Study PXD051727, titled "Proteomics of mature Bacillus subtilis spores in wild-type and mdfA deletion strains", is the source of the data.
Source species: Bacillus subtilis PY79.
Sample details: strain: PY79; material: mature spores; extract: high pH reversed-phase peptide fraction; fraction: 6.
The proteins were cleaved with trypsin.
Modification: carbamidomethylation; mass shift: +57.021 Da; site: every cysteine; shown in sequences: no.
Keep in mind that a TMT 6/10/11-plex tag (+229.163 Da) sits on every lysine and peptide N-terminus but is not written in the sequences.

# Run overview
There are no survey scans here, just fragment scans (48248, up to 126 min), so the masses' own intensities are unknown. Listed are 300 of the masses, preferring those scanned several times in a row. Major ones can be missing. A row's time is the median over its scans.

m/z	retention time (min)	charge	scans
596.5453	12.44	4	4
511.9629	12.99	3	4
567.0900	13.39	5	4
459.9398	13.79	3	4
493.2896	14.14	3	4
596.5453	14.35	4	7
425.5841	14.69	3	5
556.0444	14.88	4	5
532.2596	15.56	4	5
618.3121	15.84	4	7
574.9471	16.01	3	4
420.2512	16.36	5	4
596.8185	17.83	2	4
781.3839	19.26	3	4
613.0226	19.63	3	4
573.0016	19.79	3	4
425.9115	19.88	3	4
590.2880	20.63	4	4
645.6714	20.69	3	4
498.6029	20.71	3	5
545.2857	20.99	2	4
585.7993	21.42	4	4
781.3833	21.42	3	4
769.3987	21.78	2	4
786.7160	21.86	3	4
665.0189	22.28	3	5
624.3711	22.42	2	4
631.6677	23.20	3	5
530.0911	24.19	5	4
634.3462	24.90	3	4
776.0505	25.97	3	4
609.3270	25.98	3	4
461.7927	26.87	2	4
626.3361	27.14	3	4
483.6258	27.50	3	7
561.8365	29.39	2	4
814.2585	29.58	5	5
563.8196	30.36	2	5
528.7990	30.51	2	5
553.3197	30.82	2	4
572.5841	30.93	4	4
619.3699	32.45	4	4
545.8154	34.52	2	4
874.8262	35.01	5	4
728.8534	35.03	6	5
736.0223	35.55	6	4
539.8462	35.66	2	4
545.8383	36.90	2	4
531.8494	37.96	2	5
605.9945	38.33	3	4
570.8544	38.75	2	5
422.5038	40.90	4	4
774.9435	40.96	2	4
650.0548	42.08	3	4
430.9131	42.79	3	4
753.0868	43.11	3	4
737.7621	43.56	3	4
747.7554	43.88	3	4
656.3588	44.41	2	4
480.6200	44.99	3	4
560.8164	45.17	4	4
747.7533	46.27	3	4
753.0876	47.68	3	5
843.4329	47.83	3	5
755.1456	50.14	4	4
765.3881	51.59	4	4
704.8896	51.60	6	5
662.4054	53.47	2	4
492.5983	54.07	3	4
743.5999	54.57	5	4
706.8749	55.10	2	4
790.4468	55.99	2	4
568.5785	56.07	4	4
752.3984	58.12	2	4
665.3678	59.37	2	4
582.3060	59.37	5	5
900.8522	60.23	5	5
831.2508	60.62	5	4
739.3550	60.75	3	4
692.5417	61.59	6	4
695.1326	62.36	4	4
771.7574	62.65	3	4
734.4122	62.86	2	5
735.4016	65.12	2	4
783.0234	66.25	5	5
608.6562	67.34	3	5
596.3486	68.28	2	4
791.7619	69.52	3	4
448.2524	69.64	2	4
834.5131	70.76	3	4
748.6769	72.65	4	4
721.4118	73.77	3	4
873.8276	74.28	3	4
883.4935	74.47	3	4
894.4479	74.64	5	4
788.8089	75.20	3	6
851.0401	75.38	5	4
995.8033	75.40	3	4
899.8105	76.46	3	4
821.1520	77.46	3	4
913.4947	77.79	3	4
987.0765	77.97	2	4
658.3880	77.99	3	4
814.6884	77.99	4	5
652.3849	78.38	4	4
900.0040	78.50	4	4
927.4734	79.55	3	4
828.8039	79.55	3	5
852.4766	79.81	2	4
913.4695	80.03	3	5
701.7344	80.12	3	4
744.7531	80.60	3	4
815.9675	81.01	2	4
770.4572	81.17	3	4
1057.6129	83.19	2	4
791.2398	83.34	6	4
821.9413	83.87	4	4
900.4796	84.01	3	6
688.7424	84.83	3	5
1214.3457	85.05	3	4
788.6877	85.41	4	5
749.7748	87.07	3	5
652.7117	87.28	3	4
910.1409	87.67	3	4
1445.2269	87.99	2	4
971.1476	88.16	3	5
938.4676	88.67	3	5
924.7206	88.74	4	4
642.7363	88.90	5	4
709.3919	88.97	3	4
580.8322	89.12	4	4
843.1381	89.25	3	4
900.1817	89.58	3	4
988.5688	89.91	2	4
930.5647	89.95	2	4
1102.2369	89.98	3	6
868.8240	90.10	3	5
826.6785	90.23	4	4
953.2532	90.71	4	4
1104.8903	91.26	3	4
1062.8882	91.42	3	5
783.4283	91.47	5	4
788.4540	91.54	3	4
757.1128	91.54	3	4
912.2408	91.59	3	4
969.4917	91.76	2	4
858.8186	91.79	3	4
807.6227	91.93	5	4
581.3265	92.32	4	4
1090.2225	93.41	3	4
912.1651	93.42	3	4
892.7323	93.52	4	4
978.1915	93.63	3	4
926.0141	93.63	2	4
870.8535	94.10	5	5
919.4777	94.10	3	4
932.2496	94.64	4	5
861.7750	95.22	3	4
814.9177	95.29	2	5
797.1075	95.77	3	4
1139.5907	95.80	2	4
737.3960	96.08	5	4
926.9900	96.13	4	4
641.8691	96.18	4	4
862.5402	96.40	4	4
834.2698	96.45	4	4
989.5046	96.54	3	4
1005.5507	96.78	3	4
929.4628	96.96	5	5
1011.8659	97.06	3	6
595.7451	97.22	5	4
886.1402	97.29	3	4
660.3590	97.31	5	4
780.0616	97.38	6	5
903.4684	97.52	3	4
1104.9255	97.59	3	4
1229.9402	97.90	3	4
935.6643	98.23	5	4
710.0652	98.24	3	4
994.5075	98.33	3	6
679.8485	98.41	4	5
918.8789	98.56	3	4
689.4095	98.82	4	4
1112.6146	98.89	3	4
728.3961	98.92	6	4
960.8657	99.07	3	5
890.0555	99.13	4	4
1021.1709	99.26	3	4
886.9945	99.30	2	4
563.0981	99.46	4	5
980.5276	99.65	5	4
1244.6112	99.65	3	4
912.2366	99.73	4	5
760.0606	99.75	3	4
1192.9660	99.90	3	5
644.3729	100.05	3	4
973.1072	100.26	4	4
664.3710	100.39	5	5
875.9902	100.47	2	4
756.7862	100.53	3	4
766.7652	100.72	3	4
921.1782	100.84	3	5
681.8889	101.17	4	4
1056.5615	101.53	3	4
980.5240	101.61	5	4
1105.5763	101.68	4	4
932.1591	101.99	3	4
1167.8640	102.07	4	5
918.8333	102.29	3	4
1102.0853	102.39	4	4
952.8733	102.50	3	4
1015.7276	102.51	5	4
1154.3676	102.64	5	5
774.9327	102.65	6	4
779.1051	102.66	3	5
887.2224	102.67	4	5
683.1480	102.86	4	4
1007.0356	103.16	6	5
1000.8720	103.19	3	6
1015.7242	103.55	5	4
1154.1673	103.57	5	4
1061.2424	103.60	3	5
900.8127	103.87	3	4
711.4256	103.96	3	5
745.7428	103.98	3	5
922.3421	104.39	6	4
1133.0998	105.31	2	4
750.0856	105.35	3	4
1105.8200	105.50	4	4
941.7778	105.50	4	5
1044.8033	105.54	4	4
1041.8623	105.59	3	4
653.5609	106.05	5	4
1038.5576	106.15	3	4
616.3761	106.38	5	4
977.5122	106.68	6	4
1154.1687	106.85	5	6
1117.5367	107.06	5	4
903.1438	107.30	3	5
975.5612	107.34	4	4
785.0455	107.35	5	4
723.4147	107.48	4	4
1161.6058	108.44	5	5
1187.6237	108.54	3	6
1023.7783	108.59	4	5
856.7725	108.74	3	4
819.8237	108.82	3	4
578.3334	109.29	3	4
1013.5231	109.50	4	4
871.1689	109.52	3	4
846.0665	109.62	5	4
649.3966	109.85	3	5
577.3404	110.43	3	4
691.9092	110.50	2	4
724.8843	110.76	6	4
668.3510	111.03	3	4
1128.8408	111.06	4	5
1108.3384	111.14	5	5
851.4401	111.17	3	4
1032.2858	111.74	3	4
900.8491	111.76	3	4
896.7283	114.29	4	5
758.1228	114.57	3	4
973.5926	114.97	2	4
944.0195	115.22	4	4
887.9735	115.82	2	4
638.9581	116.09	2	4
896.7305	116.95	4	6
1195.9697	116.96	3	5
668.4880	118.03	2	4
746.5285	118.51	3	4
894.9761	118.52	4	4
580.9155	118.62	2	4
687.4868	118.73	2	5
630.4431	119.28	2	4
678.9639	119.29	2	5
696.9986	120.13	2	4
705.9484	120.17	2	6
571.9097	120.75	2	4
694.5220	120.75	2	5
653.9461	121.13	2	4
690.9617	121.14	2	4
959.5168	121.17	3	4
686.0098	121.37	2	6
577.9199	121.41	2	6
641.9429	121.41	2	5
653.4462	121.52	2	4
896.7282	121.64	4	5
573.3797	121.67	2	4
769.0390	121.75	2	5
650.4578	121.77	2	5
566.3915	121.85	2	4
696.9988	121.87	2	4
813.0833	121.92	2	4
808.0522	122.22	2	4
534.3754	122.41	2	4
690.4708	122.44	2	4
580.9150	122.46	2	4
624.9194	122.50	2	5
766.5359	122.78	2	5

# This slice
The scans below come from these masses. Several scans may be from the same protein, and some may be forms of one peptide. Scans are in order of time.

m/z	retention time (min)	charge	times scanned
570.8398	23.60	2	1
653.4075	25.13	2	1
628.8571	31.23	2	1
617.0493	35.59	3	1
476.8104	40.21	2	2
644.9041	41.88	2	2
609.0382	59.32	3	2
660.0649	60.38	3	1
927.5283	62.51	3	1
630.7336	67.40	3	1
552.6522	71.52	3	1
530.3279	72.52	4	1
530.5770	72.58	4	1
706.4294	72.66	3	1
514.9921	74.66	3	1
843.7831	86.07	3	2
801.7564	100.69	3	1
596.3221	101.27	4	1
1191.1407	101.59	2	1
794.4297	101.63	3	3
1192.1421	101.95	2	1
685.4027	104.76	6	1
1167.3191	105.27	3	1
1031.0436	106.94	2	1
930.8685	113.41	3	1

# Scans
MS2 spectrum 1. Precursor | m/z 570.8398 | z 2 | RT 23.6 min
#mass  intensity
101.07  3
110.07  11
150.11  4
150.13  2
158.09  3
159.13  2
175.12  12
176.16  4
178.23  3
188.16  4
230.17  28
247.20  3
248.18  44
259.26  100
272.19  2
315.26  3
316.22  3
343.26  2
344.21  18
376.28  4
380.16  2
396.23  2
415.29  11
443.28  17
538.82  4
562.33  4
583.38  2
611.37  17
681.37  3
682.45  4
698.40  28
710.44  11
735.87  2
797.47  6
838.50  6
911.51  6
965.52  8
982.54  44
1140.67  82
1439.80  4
Potential peptides:
#1 NVPAVQQR	firm, 99%
From: Putative acyl-CoA dehydrogenase YdbM (ydbM, P96608)
Fragment ions: 101.07 = imm(Q), 158.09 = y1-NH3, 175.12 = y1, 230.17 = tag ion, 316.22 = a1, 344.21 = b1, 396.23 = int PAVQ, 415.29 = a2, 443.28 = b2, 562.33 = parent-NH3++, 583.38 = a4, 611.37 = b4, 681.37 = y6-NH3, 682.45 = a5, 698.40 = y6, 710.44 = b5, 797.47 = y7, 838.50 = b6, 1140.67 = parent

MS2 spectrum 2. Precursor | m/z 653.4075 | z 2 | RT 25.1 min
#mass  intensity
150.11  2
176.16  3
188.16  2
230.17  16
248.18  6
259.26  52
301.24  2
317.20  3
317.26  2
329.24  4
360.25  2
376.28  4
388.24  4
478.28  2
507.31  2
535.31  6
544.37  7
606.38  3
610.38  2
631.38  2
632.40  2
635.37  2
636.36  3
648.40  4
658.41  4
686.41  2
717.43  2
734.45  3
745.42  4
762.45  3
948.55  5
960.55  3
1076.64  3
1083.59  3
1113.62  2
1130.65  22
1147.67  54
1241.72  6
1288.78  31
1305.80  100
Potential peptides:
#1 VYRNPAK	good, 90%
From: Stage V sporulation protein AF (spoVAF, P31845)
Fragment ions: 230.17 = tag ion, 301.24 = a1, 329.24 = b1, 376.28 = y1, 544.37 = y3, 631.38 = b3-NH3, 648.40 = b3, 658.41 = y4, 734.45 = a4, 745.42 = b4-NH3, 762.45 = b4, 960.55 = y6-NH3

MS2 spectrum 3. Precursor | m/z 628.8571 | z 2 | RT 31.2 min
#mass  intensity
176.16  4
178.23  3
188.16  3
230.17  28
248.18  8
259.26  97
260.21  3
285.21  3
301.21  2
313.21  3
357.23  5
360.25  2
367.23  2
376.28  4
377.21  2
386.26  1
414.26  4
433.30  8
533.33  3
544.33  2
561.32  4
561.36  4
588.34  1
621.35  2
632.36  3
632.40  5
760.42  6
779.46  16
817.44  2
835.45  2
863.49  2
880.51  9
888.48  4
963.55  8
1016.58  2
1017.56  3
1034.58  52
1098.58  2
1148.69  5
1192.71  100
Potential peptides:
#1 M[Oxidation]TFAQGK	good, 90%
From: Putative glycosyltransferase YtcC (ytcC, O34413)
Fragment ions: 230.17 = tag ion, 376.28 = y1, 377.21 = b1, 414.26 = b2-CH4SO, 433.30 = y2, 544.33 = y3-NH3, 561.32 = b3-CH4SO, 561.36 = y3, 632.36 = b4-CH4SO, 632.40 = y4, 760.42 = b5-CH4SO, 779.46 = y5, 817.44 = b6-CH4SO, 863.49 = y6-NH3, 880.51 = y6

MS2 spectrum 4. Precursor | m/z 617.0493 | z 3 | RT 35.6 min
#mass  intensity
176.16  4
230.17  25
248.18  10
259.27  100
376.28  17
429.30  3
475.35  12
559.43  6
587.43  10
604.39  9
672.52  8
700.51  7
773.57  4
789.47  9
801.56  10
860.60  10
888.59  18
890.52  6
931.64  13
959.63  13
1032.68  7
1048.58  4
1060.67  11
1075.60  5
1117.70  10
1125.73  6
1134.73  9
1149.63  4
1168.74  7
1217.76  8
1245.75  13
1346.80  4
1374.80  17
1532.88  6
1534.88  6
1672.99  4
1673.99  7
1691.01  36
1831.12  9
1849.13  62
Potential peptides:
#1 KITSATGQEVK	firm, 99%
From: Swarming motility protein SwrC (swrC, O31501)
Fragment ions: 230.17 = tag ion, 376.28 = y1, 475.35 = y2, 559.43 = a1, 587.43 = b1, 604.39 = y3, 672.52 = a2, 700.51 = b2, 773.57 = a3, 789.47 = y5, 801.56 = b3, 860.60 = a4, 888.59 = b4, 890.52 = y6, 931.64 = a5, 959.63 = b5, 1032.68 = a6, 1048.58 = y8, 1060.67 = b6, 1117.70 = b7, 1149.63 = y9, 1217.76 = a8, 1245.75 = b8, 1346.80 = a9, 1374.80 = b9, 1849.13 = parent

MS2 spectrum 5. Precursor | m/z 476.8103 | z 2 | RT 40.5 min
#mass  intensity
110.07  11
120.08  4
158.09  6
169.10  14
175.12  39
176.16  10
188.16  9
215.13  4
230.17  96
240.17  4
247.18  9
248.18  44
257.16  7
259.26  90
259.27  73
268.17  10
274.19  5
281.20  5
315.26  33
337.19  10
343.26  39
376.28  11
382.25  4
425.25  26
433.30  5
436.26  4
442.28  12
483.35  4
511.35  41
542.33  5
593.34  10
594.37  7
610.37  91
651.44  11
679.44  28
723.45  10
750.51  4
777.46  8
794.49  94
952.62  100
Potential peptides:
#1 LPAPAVR	firm, 99%
From: Putative glycosyltransferase YtcC (ytcC, O34413)
Fragment ions: 158.09 = y1-NH3, 175.12 = y1, 230.17 = tag ion, 257.16 = y5++, 268.17 = int PAV, 274.19 = y2, 315.26 = a1, 337.19 = int PAPA, 343.26 = b1, 425.25 = y4-NH3, 436.26 = int PAPAV, 442.28 = y4, 483.35 = a3, 511.35 = b3, 593.34 = y6-NH3, 610.37 = y6, 651.44 = a5, 679.44 = b5, 952.62 = parent

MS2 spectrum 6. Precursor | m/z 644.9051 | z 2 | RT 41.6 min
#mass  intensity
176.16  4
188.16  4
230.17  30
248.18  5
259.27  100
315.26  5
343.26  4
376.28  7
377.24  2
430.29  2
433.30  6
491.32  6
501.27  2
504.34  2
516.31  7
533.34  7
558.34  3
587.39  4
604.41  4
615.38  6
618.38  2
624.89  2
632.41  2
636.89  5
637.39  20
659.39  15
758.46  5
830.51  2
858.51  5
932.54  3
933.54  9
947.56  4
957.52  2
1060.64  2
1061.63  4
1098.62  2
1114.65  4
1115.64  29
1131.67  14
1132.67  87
Potential peptides:
#1 LSQLNQK	good, 85%
From: Bacitracin export ATP-binding protein BceA (bceA, O34697)
Fragment ions: 230.17 = tag ion, 315.26 = a1, 343.26 = b1, 376.28 = y1, 430.29 = b2, 504.34 = y2, 558.34 = b3, 618.38 = y3
Likely interfering peptide: FRVPEGK [z=2] - 433.30 = y2, 533.34 = b2, 632.41 = b3, 659.39 = y4, 758.46 = y5, 858.51 = b5

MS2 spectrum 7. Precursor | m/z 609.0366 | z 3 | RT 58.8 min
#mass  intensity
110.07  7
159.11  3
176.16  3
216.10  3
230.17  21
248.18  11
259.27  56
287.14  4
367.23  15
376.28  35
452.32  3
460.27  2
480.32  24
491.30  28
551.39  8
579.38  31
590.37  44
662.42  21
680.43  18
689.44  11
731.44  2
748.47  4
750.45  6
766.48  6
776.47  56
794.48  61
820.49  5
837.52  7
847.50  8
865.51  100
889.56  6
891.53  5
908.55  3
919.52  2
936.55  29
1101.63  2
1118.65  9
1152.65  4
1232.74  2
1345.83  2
Potential peptides:
#1 HIVTNAALSVVDK	firm, 99%
From: Putative acyl-CoA dehydrogenase YdbM (ydbM, P96608)
Fragment ions: 110.07 = imm(H), 216.10 = int TN, 230.17 = tag ion, 287.14 = int TNA, 367.23 = b1, 376.28 = y1, 452.32 = a2, 460.27 = b7-NH3++, 480.32 = b2, 491.30 = y2, 551.39 = a3, 579.38 = b3, 590.37 = y3, 662.42 = b4-H2O, 680.43 = b4, 689.44 = y4, 766.48 = a5, 776.47 = y5, 794.48 = b5, 837.52 = a6, 847.50 = b6-H2O, 865.51 = b6, 889.56 = y6, 908.55 = a7, 919.52 = b7-NH3, 936.55 = b7, 1118.65 = b9-H2O

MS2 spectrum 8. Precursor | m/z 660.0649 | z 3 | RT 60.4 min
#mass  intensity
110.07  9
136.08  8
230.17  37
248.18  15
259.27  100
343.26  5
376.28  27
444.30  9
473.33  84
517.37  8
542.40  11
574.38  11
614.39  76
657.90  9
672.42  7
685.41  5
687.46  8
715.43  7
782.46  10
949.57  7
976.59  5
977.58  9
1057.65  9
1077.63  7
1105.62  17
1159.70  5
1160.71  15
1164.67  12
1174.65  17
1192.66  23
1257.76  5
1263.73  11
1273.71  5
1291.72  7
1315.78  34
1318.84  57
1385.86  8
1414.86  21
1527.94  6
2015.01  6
Potential peptides:
#1 RLN[Deamidated]TVYQSVLTPK	firm, 98%
From: Putative glycosyltransferase YtcC (ytcC, O34413)
Fragment ions: 136.08 = imm(Y), 230.17 = tag ion, 376.28 = y1, 473.33 = y2, 574.38 = y3, 614.39 = b3, 687.46 = y4, 715.43 = b4, 1077.63 = a7, 1105.62 = b7, 1164.67 = a8, 1174.65 = b8-H2O, 1192.66 = b8, 1263.73 = a9, 1273.71 = b9-H2O, 1291.72 = b9

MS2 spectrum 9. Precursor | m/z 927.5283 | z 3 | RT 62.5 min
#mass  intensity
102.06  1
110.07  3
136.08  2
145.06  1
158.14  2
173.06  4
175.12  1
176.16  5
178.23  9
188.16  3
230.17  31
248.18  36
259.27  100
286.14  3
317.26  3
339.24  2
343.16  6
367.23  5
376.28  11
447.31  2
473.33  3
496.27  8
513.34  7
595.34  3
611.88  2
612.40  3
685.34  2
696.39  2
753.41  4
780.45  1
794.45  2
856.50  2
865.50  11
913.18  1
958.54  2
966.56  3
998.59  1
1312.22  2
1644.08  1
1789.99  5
Potential peptides:
#1 HEVTGLVIDSYNKPSSFAK as its M+1 isotope	fair, 80%
#2 HEVTGLVIDSYN[Deamidated]KPSSFAK	speculative, 20%
The extra dalton could be deamidation or an isotope peak.
From: Putative glycosyltransferase YtcC (ytcC, O34413)
Fragment ions, assuming the first: 102.06 = imm(E), 110.07 = imm(H), 136.08 = imm(Y), 230.17 = tag ion, 339.24 = a1, 367.23 = b1, 376.28 = y1, 447.31 = y2, 496.27 = b2, 595.34 = b3, 611.88 = y7++, 696.39 = b4, 753.41 = b5, 865.50 = y6

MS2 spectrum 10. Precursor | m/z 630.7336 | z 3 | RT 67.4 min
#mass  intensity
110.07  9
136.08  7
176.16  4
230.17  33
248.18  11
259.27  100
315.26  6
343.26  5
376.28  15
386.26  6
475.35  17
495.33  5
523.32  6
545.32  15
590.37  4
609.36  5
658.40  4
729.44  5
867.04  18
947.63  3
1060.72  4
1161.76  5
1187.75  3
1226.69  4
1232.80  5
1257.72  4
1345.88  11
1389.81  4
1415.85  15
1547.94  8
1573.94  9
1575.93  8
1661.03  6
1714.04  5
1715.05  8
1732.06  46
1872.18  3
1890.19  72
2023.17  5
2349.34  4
Potential peptides:
#1 LSDIATIKDVK	firm, 99%
From: Swarming motility protein SwrC (swrC, O31501)
Fragment ions: 230.17 = tag ion, 315.26 = a1, 343.26 = b1, 376.28 = y1, 475.35 = y2, 545.32 = b3, 590.37 = y3, 658.40 = b4, 729.44 = b5, 947.63 = y4, 1060.72 = y5, 1161.76 = y6, 1232.80 = y7, 1345.88 = y8, 1415.85 = b9, 1547.94 = y10, 1890.19 = parent

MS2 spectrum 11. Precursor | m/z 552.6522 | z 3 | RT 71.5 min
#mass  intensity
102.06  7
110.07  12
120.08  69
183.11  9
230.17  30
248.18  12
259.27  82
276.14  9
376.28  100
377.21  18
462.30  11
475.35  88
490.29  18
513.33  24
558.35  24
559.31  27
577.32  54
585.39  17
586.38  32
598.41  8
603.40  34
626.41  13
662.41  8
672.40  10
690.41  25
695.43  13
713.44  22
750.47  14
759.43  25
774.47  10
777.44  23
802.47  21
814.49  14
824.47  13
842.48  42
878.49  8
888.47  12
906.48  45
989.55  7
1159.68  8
Potential peptides:
#1 M[Oxidation]ISISEFQVK	firm, 99%
From: Probable sporulation protein YlmC (ylmC, O31725)
Fragment ions: 102.06 = imm(E), 120.08 = imm(F), 230.17 = tag ion, 276.14 = int FQ, 376.28 = y1, 377.21 = b1, 462.30 = a2, 475.35 = y2, 490.29 = b2, 513.33 = b3-CH4SO, 559.31 = b3-H2O, 577.32 = b3, 585.39 = y3-H2O, 586.38 = y3-NH3, 603.40 = y3, 626.41 = b4-CH4SO, 662.41 = a4, 672.40 = b4-H2O, 690.41 = b4, 713.44 = b5-CH4SO, 750.47 = y4, 759.43 = b5-H2O, 777.44 = b5, 842.48 = b6-CH4SO, 878.49 = a6, 888.47 = b6-H2O, 906.48 = b6, 989.55 = b7-CH4SO

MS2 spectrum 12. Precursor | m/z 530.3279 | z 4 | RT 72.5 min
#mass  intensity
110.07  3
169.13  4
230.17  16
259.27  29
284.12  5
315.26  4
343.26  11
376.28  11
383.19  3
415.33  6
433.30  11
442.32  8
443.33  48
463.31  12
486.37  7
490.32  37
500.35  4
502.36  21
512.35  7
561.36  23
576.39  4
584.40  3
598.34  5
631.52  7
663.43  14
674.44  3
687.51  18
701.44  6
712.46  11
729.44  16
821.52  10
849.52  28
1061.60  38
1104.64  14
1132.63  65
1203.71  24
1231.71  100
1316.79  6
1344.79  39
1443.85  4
Potential peptides:
#1 ILQQHPDAVLVIAGGK as its M+1 isotope	firm, 99%
From: Putative glycosyltransferase YtcC (ytcC, O34413)
Fragment ions: 110.07 = imm(H), 230.17 = tag ion, 284.12 = int PDA, 315.26 = a1, 343.26 = b1, 376.28 = y1, 383.19 = int PDAV, 433.30 = y2, 490.32 = y3, 561.36 = y4, 584.40 = b3, 674.44 = y5, 712.46 = b4, 821.52 = a5, 849.52 = b5, 1061.60 = b7, 1104.64 = a8, 1132.63 = b8, 1203.71 = a9, 1231.71 = b9, 1316.79 = a10, 1344.79 = b10, 1443.85 = b11

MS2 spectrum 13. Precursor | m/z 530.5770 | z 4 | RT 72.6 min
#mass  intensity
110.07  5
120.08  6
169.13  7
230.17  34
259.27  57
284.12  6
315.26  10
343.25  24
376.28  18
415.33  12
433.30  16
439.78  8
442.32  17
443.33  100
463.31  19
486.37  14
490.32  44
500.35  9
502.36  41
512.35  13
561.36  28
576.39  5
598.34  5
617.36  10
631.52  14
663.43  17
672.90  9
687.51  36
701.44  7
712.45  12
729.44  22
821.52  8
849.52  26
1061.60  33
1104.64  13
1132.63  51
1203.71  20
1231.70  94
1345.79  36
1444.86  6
Potential peptides:
#1 ILQQHPDAVLVIAGGK as its M+2 isotope	firm, 99%
From: Putative glycosyltransferase YtcC (ytcC, O34413)
Fragment ions: 110.07 = imm(H), 230.17 = tag ion, 284.12 = int PDA, 315.26 = a1, 343.25 = b1, 376.28 = y1, 433.30 = y2, 490.32 = y3, 561.36 = y4, 672.90 = b10++, 712.45 = b4, 821.52 = a5, 849.52 = b5, 1061.60 = b7, 1104.64 = a8, 1132.63 = b8, 1203.71 = a9, 1231.70 = b9

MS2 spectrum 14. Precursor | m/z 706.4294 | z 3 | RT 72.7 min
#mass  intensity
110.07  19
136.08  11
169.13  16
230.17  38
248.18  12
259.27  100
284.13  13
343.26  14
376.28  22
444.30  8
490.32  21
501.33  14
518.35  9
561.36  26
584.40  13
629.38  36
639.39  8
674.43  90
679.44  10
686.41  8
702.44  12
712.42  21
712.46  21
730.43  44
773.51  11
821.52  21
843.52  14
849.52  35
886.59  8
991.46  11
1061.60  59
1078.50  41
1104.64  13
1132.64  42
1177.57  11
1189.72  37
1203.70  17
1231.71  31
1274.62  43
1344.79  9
Potential peptides:
#1 ILQQHPDAVLVIAGGK	good, 90%
From: Putative glycosyltransferase YtcC (ytcC, O34413)
Fragment ions: 110.07 = imm(H), 230.17 = tag ion, 284.13 = int PDA, 343.26 = b1, 376.28 = y1, 490.32 = y3, 561.36 = y4, 584.40 = b3, 712.46 = b4, 773.51 = y6, 821.52 = a5, 849.52 = b5, 886.59 = y7, 1061.60 = b7, 1104.64 = a8, 1132.64 = b8, 1203.70 = a9, 1231.71 = b9, 1344.79 = b10
Likely interfering peptide: ITGQTIPVSGAYFNYTR [z=3] - 444.30 = b2, 501.33 = b3, 629.38 = b4, 730.43 = b5, 843.52 = b6, 991.46 = y8, 1078.50 = y9, 1177.57 = y10, 1274.62 = y11

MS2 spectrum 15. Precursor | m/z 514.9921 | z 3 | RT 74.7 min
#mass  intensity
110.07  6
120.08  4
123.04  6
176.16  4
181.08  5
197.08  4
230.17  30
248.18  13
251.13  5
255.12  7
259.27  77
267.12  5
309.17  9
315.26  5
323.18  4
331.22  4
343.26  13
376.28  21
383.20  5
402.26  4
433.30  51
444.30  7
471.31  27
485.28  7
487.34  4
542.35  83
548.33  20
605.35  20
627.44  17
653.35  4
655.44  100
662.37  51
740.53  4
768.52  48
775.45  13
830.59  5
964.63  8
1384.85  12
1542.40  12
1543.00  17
Potential peptides:
#1 IQAIILGGN[Deamidated]GK	firm, 99%
From: Probable sporulation protein YlmC (ylmC, O31725)
Fragment ions: 230.17 = tag ion, 315.26 = a1, 343.26 = b1, 376.28 = y1, 433.30 = y2, 471.31 = b2, 542.35 = b3, 548.33 = y3, 605.35 = y4, 627.44 = a4, 655.44 = b4, 662.37 = y5, 740.53 = a5, 768.52 = b5, 775.45 = y6

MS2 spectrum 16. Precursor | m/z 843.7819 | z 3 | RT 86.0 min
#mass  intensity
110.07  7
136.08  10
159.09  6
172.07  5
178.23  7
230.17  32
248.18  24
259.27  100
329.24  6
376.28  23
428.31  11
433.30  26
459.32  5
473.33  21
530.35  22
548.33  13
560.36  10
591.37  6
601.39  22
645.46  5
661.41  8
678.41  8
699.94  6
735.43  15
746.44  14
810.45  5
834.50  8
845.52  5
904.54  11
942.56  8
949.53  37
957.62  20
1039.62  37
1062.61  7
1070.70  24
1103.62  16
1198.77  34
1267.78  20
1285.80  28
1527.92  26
Potential peptides:
#1 VVYSGVDLNSYPPVWTM[Oxidation]K	good, 90%
From: Putative glycosyltransferase YtcC (ytcC, O34413)
Fragment ions: 136.08 = imm(Y), 159.09 = imm(W), 230.17 = tag ion, 329.24 = b1, 376.28 = y1, 428.31 = b2, 459.32 = y2-CH4SO, 560.36 = y3-CH4SO, 591.37 = b3, 678.41 = b4, 735.43 = b5, 746.44 = y4-CH4SO, 810.45 = y4, 834.50 = b6, 845.52 = y5-CH4SO, 942.56 = y6-CH4SO, 949.53 = b7, 1039.62 = y7-CH4SO, 1062.61 = b8, 1103.62 = y7

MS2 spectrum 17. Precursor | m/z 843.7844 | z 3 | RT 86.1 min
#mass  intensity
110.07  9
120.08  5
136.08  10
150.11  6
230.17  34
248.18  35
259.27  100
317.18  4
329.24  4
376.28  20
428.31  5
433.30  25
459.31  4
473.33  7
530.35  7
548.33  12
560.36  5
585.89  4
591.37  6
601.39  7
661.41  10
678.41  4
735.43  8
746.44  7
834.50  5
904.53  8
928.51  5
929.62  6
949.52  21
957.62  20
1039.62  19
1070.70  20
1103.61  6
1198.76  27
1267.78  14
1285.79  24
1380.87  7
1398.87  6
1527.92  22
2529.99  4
The same precursor as scan 16 and at about the same time. Recurring here: that scan's b2, b3, b4, b5, b6, b7, y1 and y7.
Potential peptides:
#1 VVYSGVDLNSYPPVWTM[Oxidation]K	firm, 99%
From: Putative glycosyltransferase YtcC (ytcC, O34413)
Fragment ions: 136.08 = imm(Y), 230.17 = tag ion, 329.24 = b1, 376.28 = y1, 428.31 = b2, 459.31 = y2-CH4SO, 560.36 = y3-CH4SO, 591.37 = b3, 678.41 = b4, 735.43 = b5, 746.44 = y4-CH4SO, 834.50 = b6, 949.52 = b7, 1039.62 = y7-CH4SO, 1103.61 = y7

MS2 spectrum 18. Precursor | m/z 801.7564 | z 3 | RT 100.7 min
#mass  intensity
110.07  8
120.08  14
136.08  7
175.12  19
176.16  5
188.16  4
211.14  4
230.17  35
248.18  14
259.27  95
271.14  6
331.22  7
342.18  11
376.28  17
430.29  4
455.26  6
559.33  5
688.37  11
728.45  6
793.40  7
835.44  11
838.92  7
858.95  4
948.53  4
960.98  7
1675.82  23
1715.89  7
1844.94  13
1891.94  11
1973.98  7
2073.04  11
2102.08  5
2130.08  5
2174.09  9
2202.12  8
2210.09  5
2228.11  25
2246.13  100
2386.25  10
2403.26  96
Potential peptides: unidentified

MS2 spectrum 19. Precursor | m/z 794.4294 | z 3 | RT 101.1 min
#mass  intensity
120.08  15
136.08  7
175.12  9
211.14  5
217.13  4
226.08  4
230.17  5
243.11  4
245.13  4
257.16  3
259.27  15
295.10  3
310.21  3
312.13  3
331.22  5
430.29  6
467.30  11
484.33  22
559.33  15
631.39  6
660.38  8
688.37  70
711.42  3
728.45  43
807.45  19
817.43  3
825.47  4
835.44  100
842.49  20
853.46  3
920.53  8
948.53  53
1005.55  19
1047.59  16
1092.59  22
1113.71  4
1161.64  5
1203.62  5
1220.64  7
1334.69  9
Potential peptides:
#1 TVEEFIVNQSYNPFPLVR	firm, 99%
From: Stage V sporulation protein AF (spoVAF, P31845)
Fragment ions: 120.08 = imm(F), 136.08 = imm(Y), 175.12 = y1, 211.14 = int PL, 217.13 = int PF-CO, 230.17 = tag ion, 243.11 = int NQ, 245.13 = int PF, 257.16 = y2-NH3, 310.21 = int PLV, 331.22 = b1, 430.29 = b2, 467.30 = y4-NH3, 484.33 = y4, 559.33 = b3, 631.39 = y5, 660.38 = a4, 688.37 = b4, 711.42 = y6-NH3, 728.45 = y6, 807.45 = a5, 817.43 = b5-H2O, 825.47 = y7-NH3, 835.44 = b5, 842.49 = y7, 920.53 = a6, 948.53 = b6, 1005.55 = y8, 1047.59 = b7, 1092.59 = y9, 1161.64 = b8, 1203.62 = y10-NH3, 1220.64 = y10, 1334.69 = y11

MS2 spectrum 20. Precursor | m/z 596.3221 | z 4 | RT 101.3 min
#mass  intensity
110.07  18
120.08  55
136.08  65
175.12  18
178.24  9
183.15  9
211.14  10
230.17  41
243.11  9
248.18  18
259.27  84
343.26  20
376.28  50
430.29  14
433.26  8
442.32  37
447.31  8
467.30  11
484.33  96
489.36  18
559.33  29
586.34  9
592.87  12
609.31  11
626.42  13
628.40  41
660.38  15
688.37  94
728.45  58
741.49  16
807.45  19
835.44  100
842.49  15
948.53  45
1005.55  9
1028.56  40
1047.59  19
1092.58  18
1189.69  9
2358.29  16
Potential peptides:
#1 TVEEFIVNQSYNPFPLVR as its M+1 isotope	good, 90%
#2 TVEEFIVN[Deamidated]QSYNPFPLVR	speculative, 5%
The extra dalton could be deamidation or an isotope peak.
From: Stage V sporulation protein AF (spoVAF, P31845)
Fragment ions, assuming the first: 120.08 = imm(F), 136.08 = imm(Y), 175.12 = y1, 183.15 = int PL-CO, 211.14 = int PL, 230.17 = tag ion, 243.11 = int NQ, 430.29 = b2, 467.30 = y4-NH3, 484.33 = y4, 559.33 = b3, 660.38 = a4, 688.37 = b4, 728.45 = y6, 807.45 = a5, 835.44 = b5, 842.49 = y7, 948.53 = b6, 1005.55 = y8, 1047.59 = b7, 1092.58 = y9

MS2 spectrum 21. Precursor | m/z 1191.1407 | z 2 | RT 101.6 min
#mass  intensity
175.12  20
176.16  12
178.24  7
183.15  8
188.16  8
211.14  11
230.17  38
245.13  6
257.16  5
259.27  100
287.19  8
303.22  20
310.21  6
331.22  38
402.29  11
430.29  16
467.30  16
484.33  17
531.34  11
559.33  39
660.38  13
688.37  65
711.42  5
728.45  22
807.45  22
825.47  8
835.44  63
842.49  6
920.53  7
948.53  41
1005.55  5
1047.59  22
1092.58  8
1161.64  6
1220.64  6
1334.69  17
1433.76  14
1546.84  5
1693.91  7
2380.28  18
Same neutral mass as scan 19, at another charge and at about the same time. Shared peaks include that scan's y1, y4, y6, y7, y8, y9, y10 and y11.
Potential peptides:
#1 TVEEFIVNQSYNPFPLVR	firm, 99%
From: Stage V sporulation protein AF (spoVAF, P31845)
Fragment ions: 175.12 = y1, 183.15 = int PL-CO, 211.14 = int PL, 230.17 = tag ion, 245.13 = int PF, 257.16 = y2-NH3, 303.22 = a1, 310.21 = int PLV, 331.22 = b1, 402.29 = a2, 430.29 = b2, 467.30 = y4-NH3, 484.33 = y4, 531.34 = a3, 559.33 = b3, 660.38 = a4, 688.37 = b4, 711.42 = y6-NH3, 728.45 = y6, 807.45 = a5, 825.47 = y7-NH3, 835.44 = b5, 842.49 = y7, 920.53 = a6, 948.53 = b6, 1005.55 = y8, 1047.59 = b7, 1092.58 = y9, 1161.64 = b8, 1220.64 = y10, 1334.69 = y11, 1433.76 = y12, 1546.84 = y13, 1693.91 = y14

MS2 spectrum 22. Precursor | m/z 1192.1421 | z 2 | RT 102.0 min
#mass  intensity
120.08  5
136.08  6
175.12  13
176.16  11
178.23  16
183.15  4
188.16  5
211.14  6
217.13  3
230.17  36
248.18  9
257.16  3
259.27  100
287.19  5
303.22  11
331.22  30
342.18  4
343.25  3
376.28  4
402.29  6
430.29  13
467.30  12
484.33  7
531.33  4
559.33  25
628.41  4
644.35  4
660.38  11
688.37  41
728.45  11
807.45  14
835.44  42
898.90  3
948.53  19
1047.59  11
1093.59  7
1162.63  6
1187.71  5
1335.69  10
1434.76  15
Potential peptides:
#1 TVEEFIVN[Deamidated]QSYNPFPLVR as its M+1 isotope	fair, 65%
#2 TVEEFIVNQSYNPFPLVR as its M+2 isotope	speculative, 20%
The extra dalton could be deamidation or an isotope peak.
From: Stage V sporulation protein AF (spoVAF, P31845)
Fragment ions, assuming the first: 120.08 = imm(F), 136.08 = imm(Y), 175.12 = y1, 183.15 = int PL-CO, 211.14 = int PL, 230.17 = tag ion, 257.16 = y2-NH3, 303.22 = a1, 331.22 = b1, 342.18 = int PFP, 402.29 = a2, 430.29 = b2, 467.30 = y4-NH3, 484.33 = y4, 531.33 = a3, 559.33 = b3, 660.38 = a4, 688.37 = b4, 728.45 = y6, 807.45 = a5, 835.44 = b5, 948.53 = b6, 1047.59 = b7

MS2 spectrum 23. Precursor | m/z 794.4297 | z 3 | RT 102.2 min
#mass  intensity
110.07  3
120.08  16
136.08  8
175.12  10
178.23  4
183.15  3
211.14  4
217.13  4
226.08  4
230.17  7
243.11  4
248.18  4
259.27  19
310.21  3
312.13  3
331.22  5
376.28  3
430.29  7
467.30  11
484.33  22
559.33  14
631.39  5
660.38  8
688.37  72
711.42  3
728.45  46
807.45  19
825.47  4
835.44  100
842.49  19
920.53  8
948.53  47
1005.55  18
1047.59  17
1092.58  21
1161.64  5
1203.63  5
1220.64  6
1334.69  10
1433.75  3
The same neutral mass as scan 21, in a different charge state. Recurring here: scan 21's y4, y6, y7, y8, y9, y10, y11 and y12.
Potential peptides:
#1 TVEEFIVNQSYNPFPLVR	firm, 99%
From: Stage V sporulation protein AF (spoVAF, P31845)
Fragment ions: 120.08 = imm(F), 136.08 = imm(Y), 175.12 = y1, 183.15 = int PL-CO, 211.14 = int PL, 230.17 = tag ion, 243.11 = int NQ, 310.21 = int PLV, 331.22 = b1, 430.29 = b2, 467.30 = y4-NH3, 484.33 = y4, 559.33 = b3, 631.39 = y5, 660.38 = a4, 688.37 = b4, 711.42 = y6-NH3, 728.45 = y6, 807.45 = a5, 825.47 = y7-NH3, 835.44 = b5, 842.49 = y7, 920.53 = a6, 948.53 = b6, 1005.55 = y8, 1047.59 = b7, 1092.58 = y9, 1161.64 = b8, 1203.63 = y10-NH3, 1220.64 = y10, 1334.69 = y11, 1433.75 = y12

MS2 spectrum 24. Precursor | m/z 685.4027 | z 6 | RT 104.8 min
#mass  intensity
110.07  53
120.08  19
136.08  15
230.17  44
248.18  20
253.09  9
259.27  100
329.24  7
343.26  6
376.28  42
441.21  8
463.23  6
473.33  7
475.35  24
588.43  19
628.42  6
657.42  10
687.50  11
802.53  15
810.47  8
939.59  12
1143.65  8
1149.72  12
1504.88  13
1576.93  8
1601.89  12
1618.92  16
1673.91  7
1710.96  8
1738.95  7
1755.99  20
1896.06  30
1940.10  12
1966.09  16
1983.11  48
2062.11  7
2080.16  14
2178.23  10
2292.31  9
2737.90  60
Potential peptides: unknown

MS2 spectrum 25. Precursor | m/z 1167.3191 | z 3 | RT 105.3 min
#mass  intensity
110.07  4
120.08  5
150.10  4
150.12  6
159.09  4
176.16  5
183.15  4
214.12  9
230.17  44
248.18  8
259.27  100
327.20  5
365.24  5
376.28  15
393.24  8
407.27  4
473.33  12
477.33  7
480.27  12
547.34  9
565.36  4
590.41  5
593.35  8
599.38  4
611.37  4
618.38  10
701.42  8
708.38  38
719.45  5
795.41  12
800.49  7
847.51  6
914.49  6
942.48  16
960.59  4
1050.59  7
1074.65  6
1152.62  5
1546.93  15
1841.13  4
Potential peptides:
#1 YSLNSFPILTLSVSSDKDNLQELTK	good, 90%
From: Swarming motility protein SwrC (swrC, O31501)
Fragment ions: 120.08 = imm(F), 230.17 = tag ion, 365.24 = a1, 376.28 = y1, 393.24 = b1, 477.33 = y2, 480.27 = b2, 565.36 = a3, 590.41 = y3, 593.35 = b3, 719.45 = y4, 847.51 = y5, 960.59 = y6, 1074.65 = y7, 1546.93 = y9

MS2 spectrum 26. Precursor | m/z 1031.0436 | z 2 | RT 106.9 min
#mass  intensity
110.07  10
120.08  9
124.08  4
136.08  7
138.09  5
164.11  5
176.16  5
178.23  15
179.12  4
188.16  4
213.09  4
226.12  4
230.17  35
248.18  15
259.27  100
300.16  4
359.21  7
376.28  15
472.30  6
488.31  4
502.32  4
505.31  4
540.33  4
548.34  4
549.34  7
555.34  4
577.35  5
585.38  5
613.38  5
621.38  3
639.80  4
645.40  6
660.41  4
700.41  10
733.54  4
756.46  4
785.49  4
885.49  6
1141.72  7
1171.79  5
Potential peptides: unknown

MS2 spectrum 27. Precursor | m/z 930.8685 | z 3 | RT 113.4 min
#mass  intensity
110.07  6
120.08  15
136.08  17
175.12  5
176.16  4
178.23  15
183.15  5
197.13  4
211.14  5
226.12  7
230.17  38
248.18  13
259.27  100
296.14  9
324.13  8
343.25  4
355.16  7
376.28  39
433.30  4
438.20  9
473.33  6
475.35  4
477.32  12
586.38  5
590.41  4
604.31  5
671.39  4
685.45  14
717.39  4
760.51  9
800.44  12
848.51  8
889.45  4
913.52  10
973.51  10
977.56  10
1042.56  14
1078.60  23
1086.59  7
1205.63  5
Potential peptides:
#1 SIVGVYETPQETIAAIEGLLTK	good, 90%
From: Stress response protein YsnF (ysnF, P94560)
Fragment ions: 136.08 = imm(Y), 230.17 = tag ion, 355.16 = int PQE, 376.28 = y1, 477.32 = y2, 586.38 = b4, 590.41 = y3, 685.45 = b5, 760.51 = y5, 848.51 = b6, 977.56 = b7, 1078.60 = b8

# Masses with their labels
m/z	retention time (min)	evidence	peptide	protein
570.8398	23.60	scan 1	NVPAVQQR	ydbM
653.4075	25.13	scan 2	VYRNPAK	spoVAF
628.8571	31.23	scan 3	M[Oxidation]TFAQGK	ytcC
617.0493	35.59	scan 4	KITSATGQEVK	swrC
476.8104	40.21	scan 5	LPAPAVR	ytcC
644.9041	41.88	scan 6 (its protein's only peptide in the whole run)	LSQLNQK	bceA (rests on one peptide)
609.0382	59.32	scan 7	HIVTNAALSVVDK	ydbM
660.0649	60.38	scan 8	RLN[Deamidated]TVYQSVLTPK	ytcC
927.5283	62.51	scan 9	HEVTGLVIDSYNKPSSFAK as its M+1 isotope (uncertain)	ytcC
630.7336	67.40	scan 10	LSDIATIKDVK	swrC
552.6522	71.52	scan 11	M[Oxidation]ISISEFQVK	ylmC
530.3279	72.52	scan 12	ILQQHPDAVLVIAGGK as its M+1 isotope	ytcC
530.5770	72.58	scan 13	ILQQHPDAVLVIAGGK as its M+2 isotope	ytcC
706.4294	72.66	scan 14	ILQQHPDAVLVIAGGK	ytcC
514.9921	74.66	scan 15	IQAIILGGN[Deamidated]GK	ylmC
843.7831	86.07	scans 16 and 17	VVYSGVDLNSYPPVWTM[Oxidation]K	ytcC
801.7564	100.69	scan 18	unlabelled	-
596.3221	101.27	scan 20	TVEEFIVNQSYNPFPLVR as its M+1 isotope	spoVAF
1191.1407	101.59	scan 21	TVEEFIVNQSYNPFPLVR	spoVAF
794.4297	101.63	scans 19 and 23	TVEEFIVNQSYNPFPLVR	spoVAF
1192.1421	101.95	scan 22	TVEEFIVN[Deamidated]QSYNPFPLVR as its M+1 isotope (uncertain)	spoVAF
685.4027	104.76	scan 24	unlabelled	-
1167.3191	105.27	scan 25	YSLNSFPILTLSVSSDKDNLQELTK	swrC
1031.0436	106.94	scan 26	unlabelled	-
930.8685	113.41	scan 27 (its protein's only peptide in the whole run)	SIVGVYETPQETIAAIEGLLTK	ysnF (rests on one peptide)

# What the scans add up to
- Scans 1 and 7: 2 peptides of Putative acyl-CoA dehydrogenase YdbM (ydbM, P96608). These scans cover residues 275-282 and 322-334 of its 381 residues.
- Scans 2, 19, 20, 21, 22 and 23: 2 peptides of Stage V sporulation protein AF (spoVAF, P31845). These scans cover residues 11-17 and 220-237 of its 493 residues.
- Scans 3, 5, 8, 9, 12, 13, 14, 16 and 17: 6 peptides of Putative glycosyltransferase YtcC (ytcC, O34413). These scans cover residues 11-17, 118-124, 157-174, 216-231, 315-333 and 368-380 of its 407 residues.
- Scans 4, 10 and 25: 3 peptides of Swarming motility protein SwrC (swrC, O31501). These scans cover residues 130-154, 290-300 and 799-809 of its 1052 residues.
- Scans 11 and 15: 2 peptides of Probable sporulation protein YlmC (ylmC, O31725). These scans cover residues 1-10 and 36-46 of its 81 residues.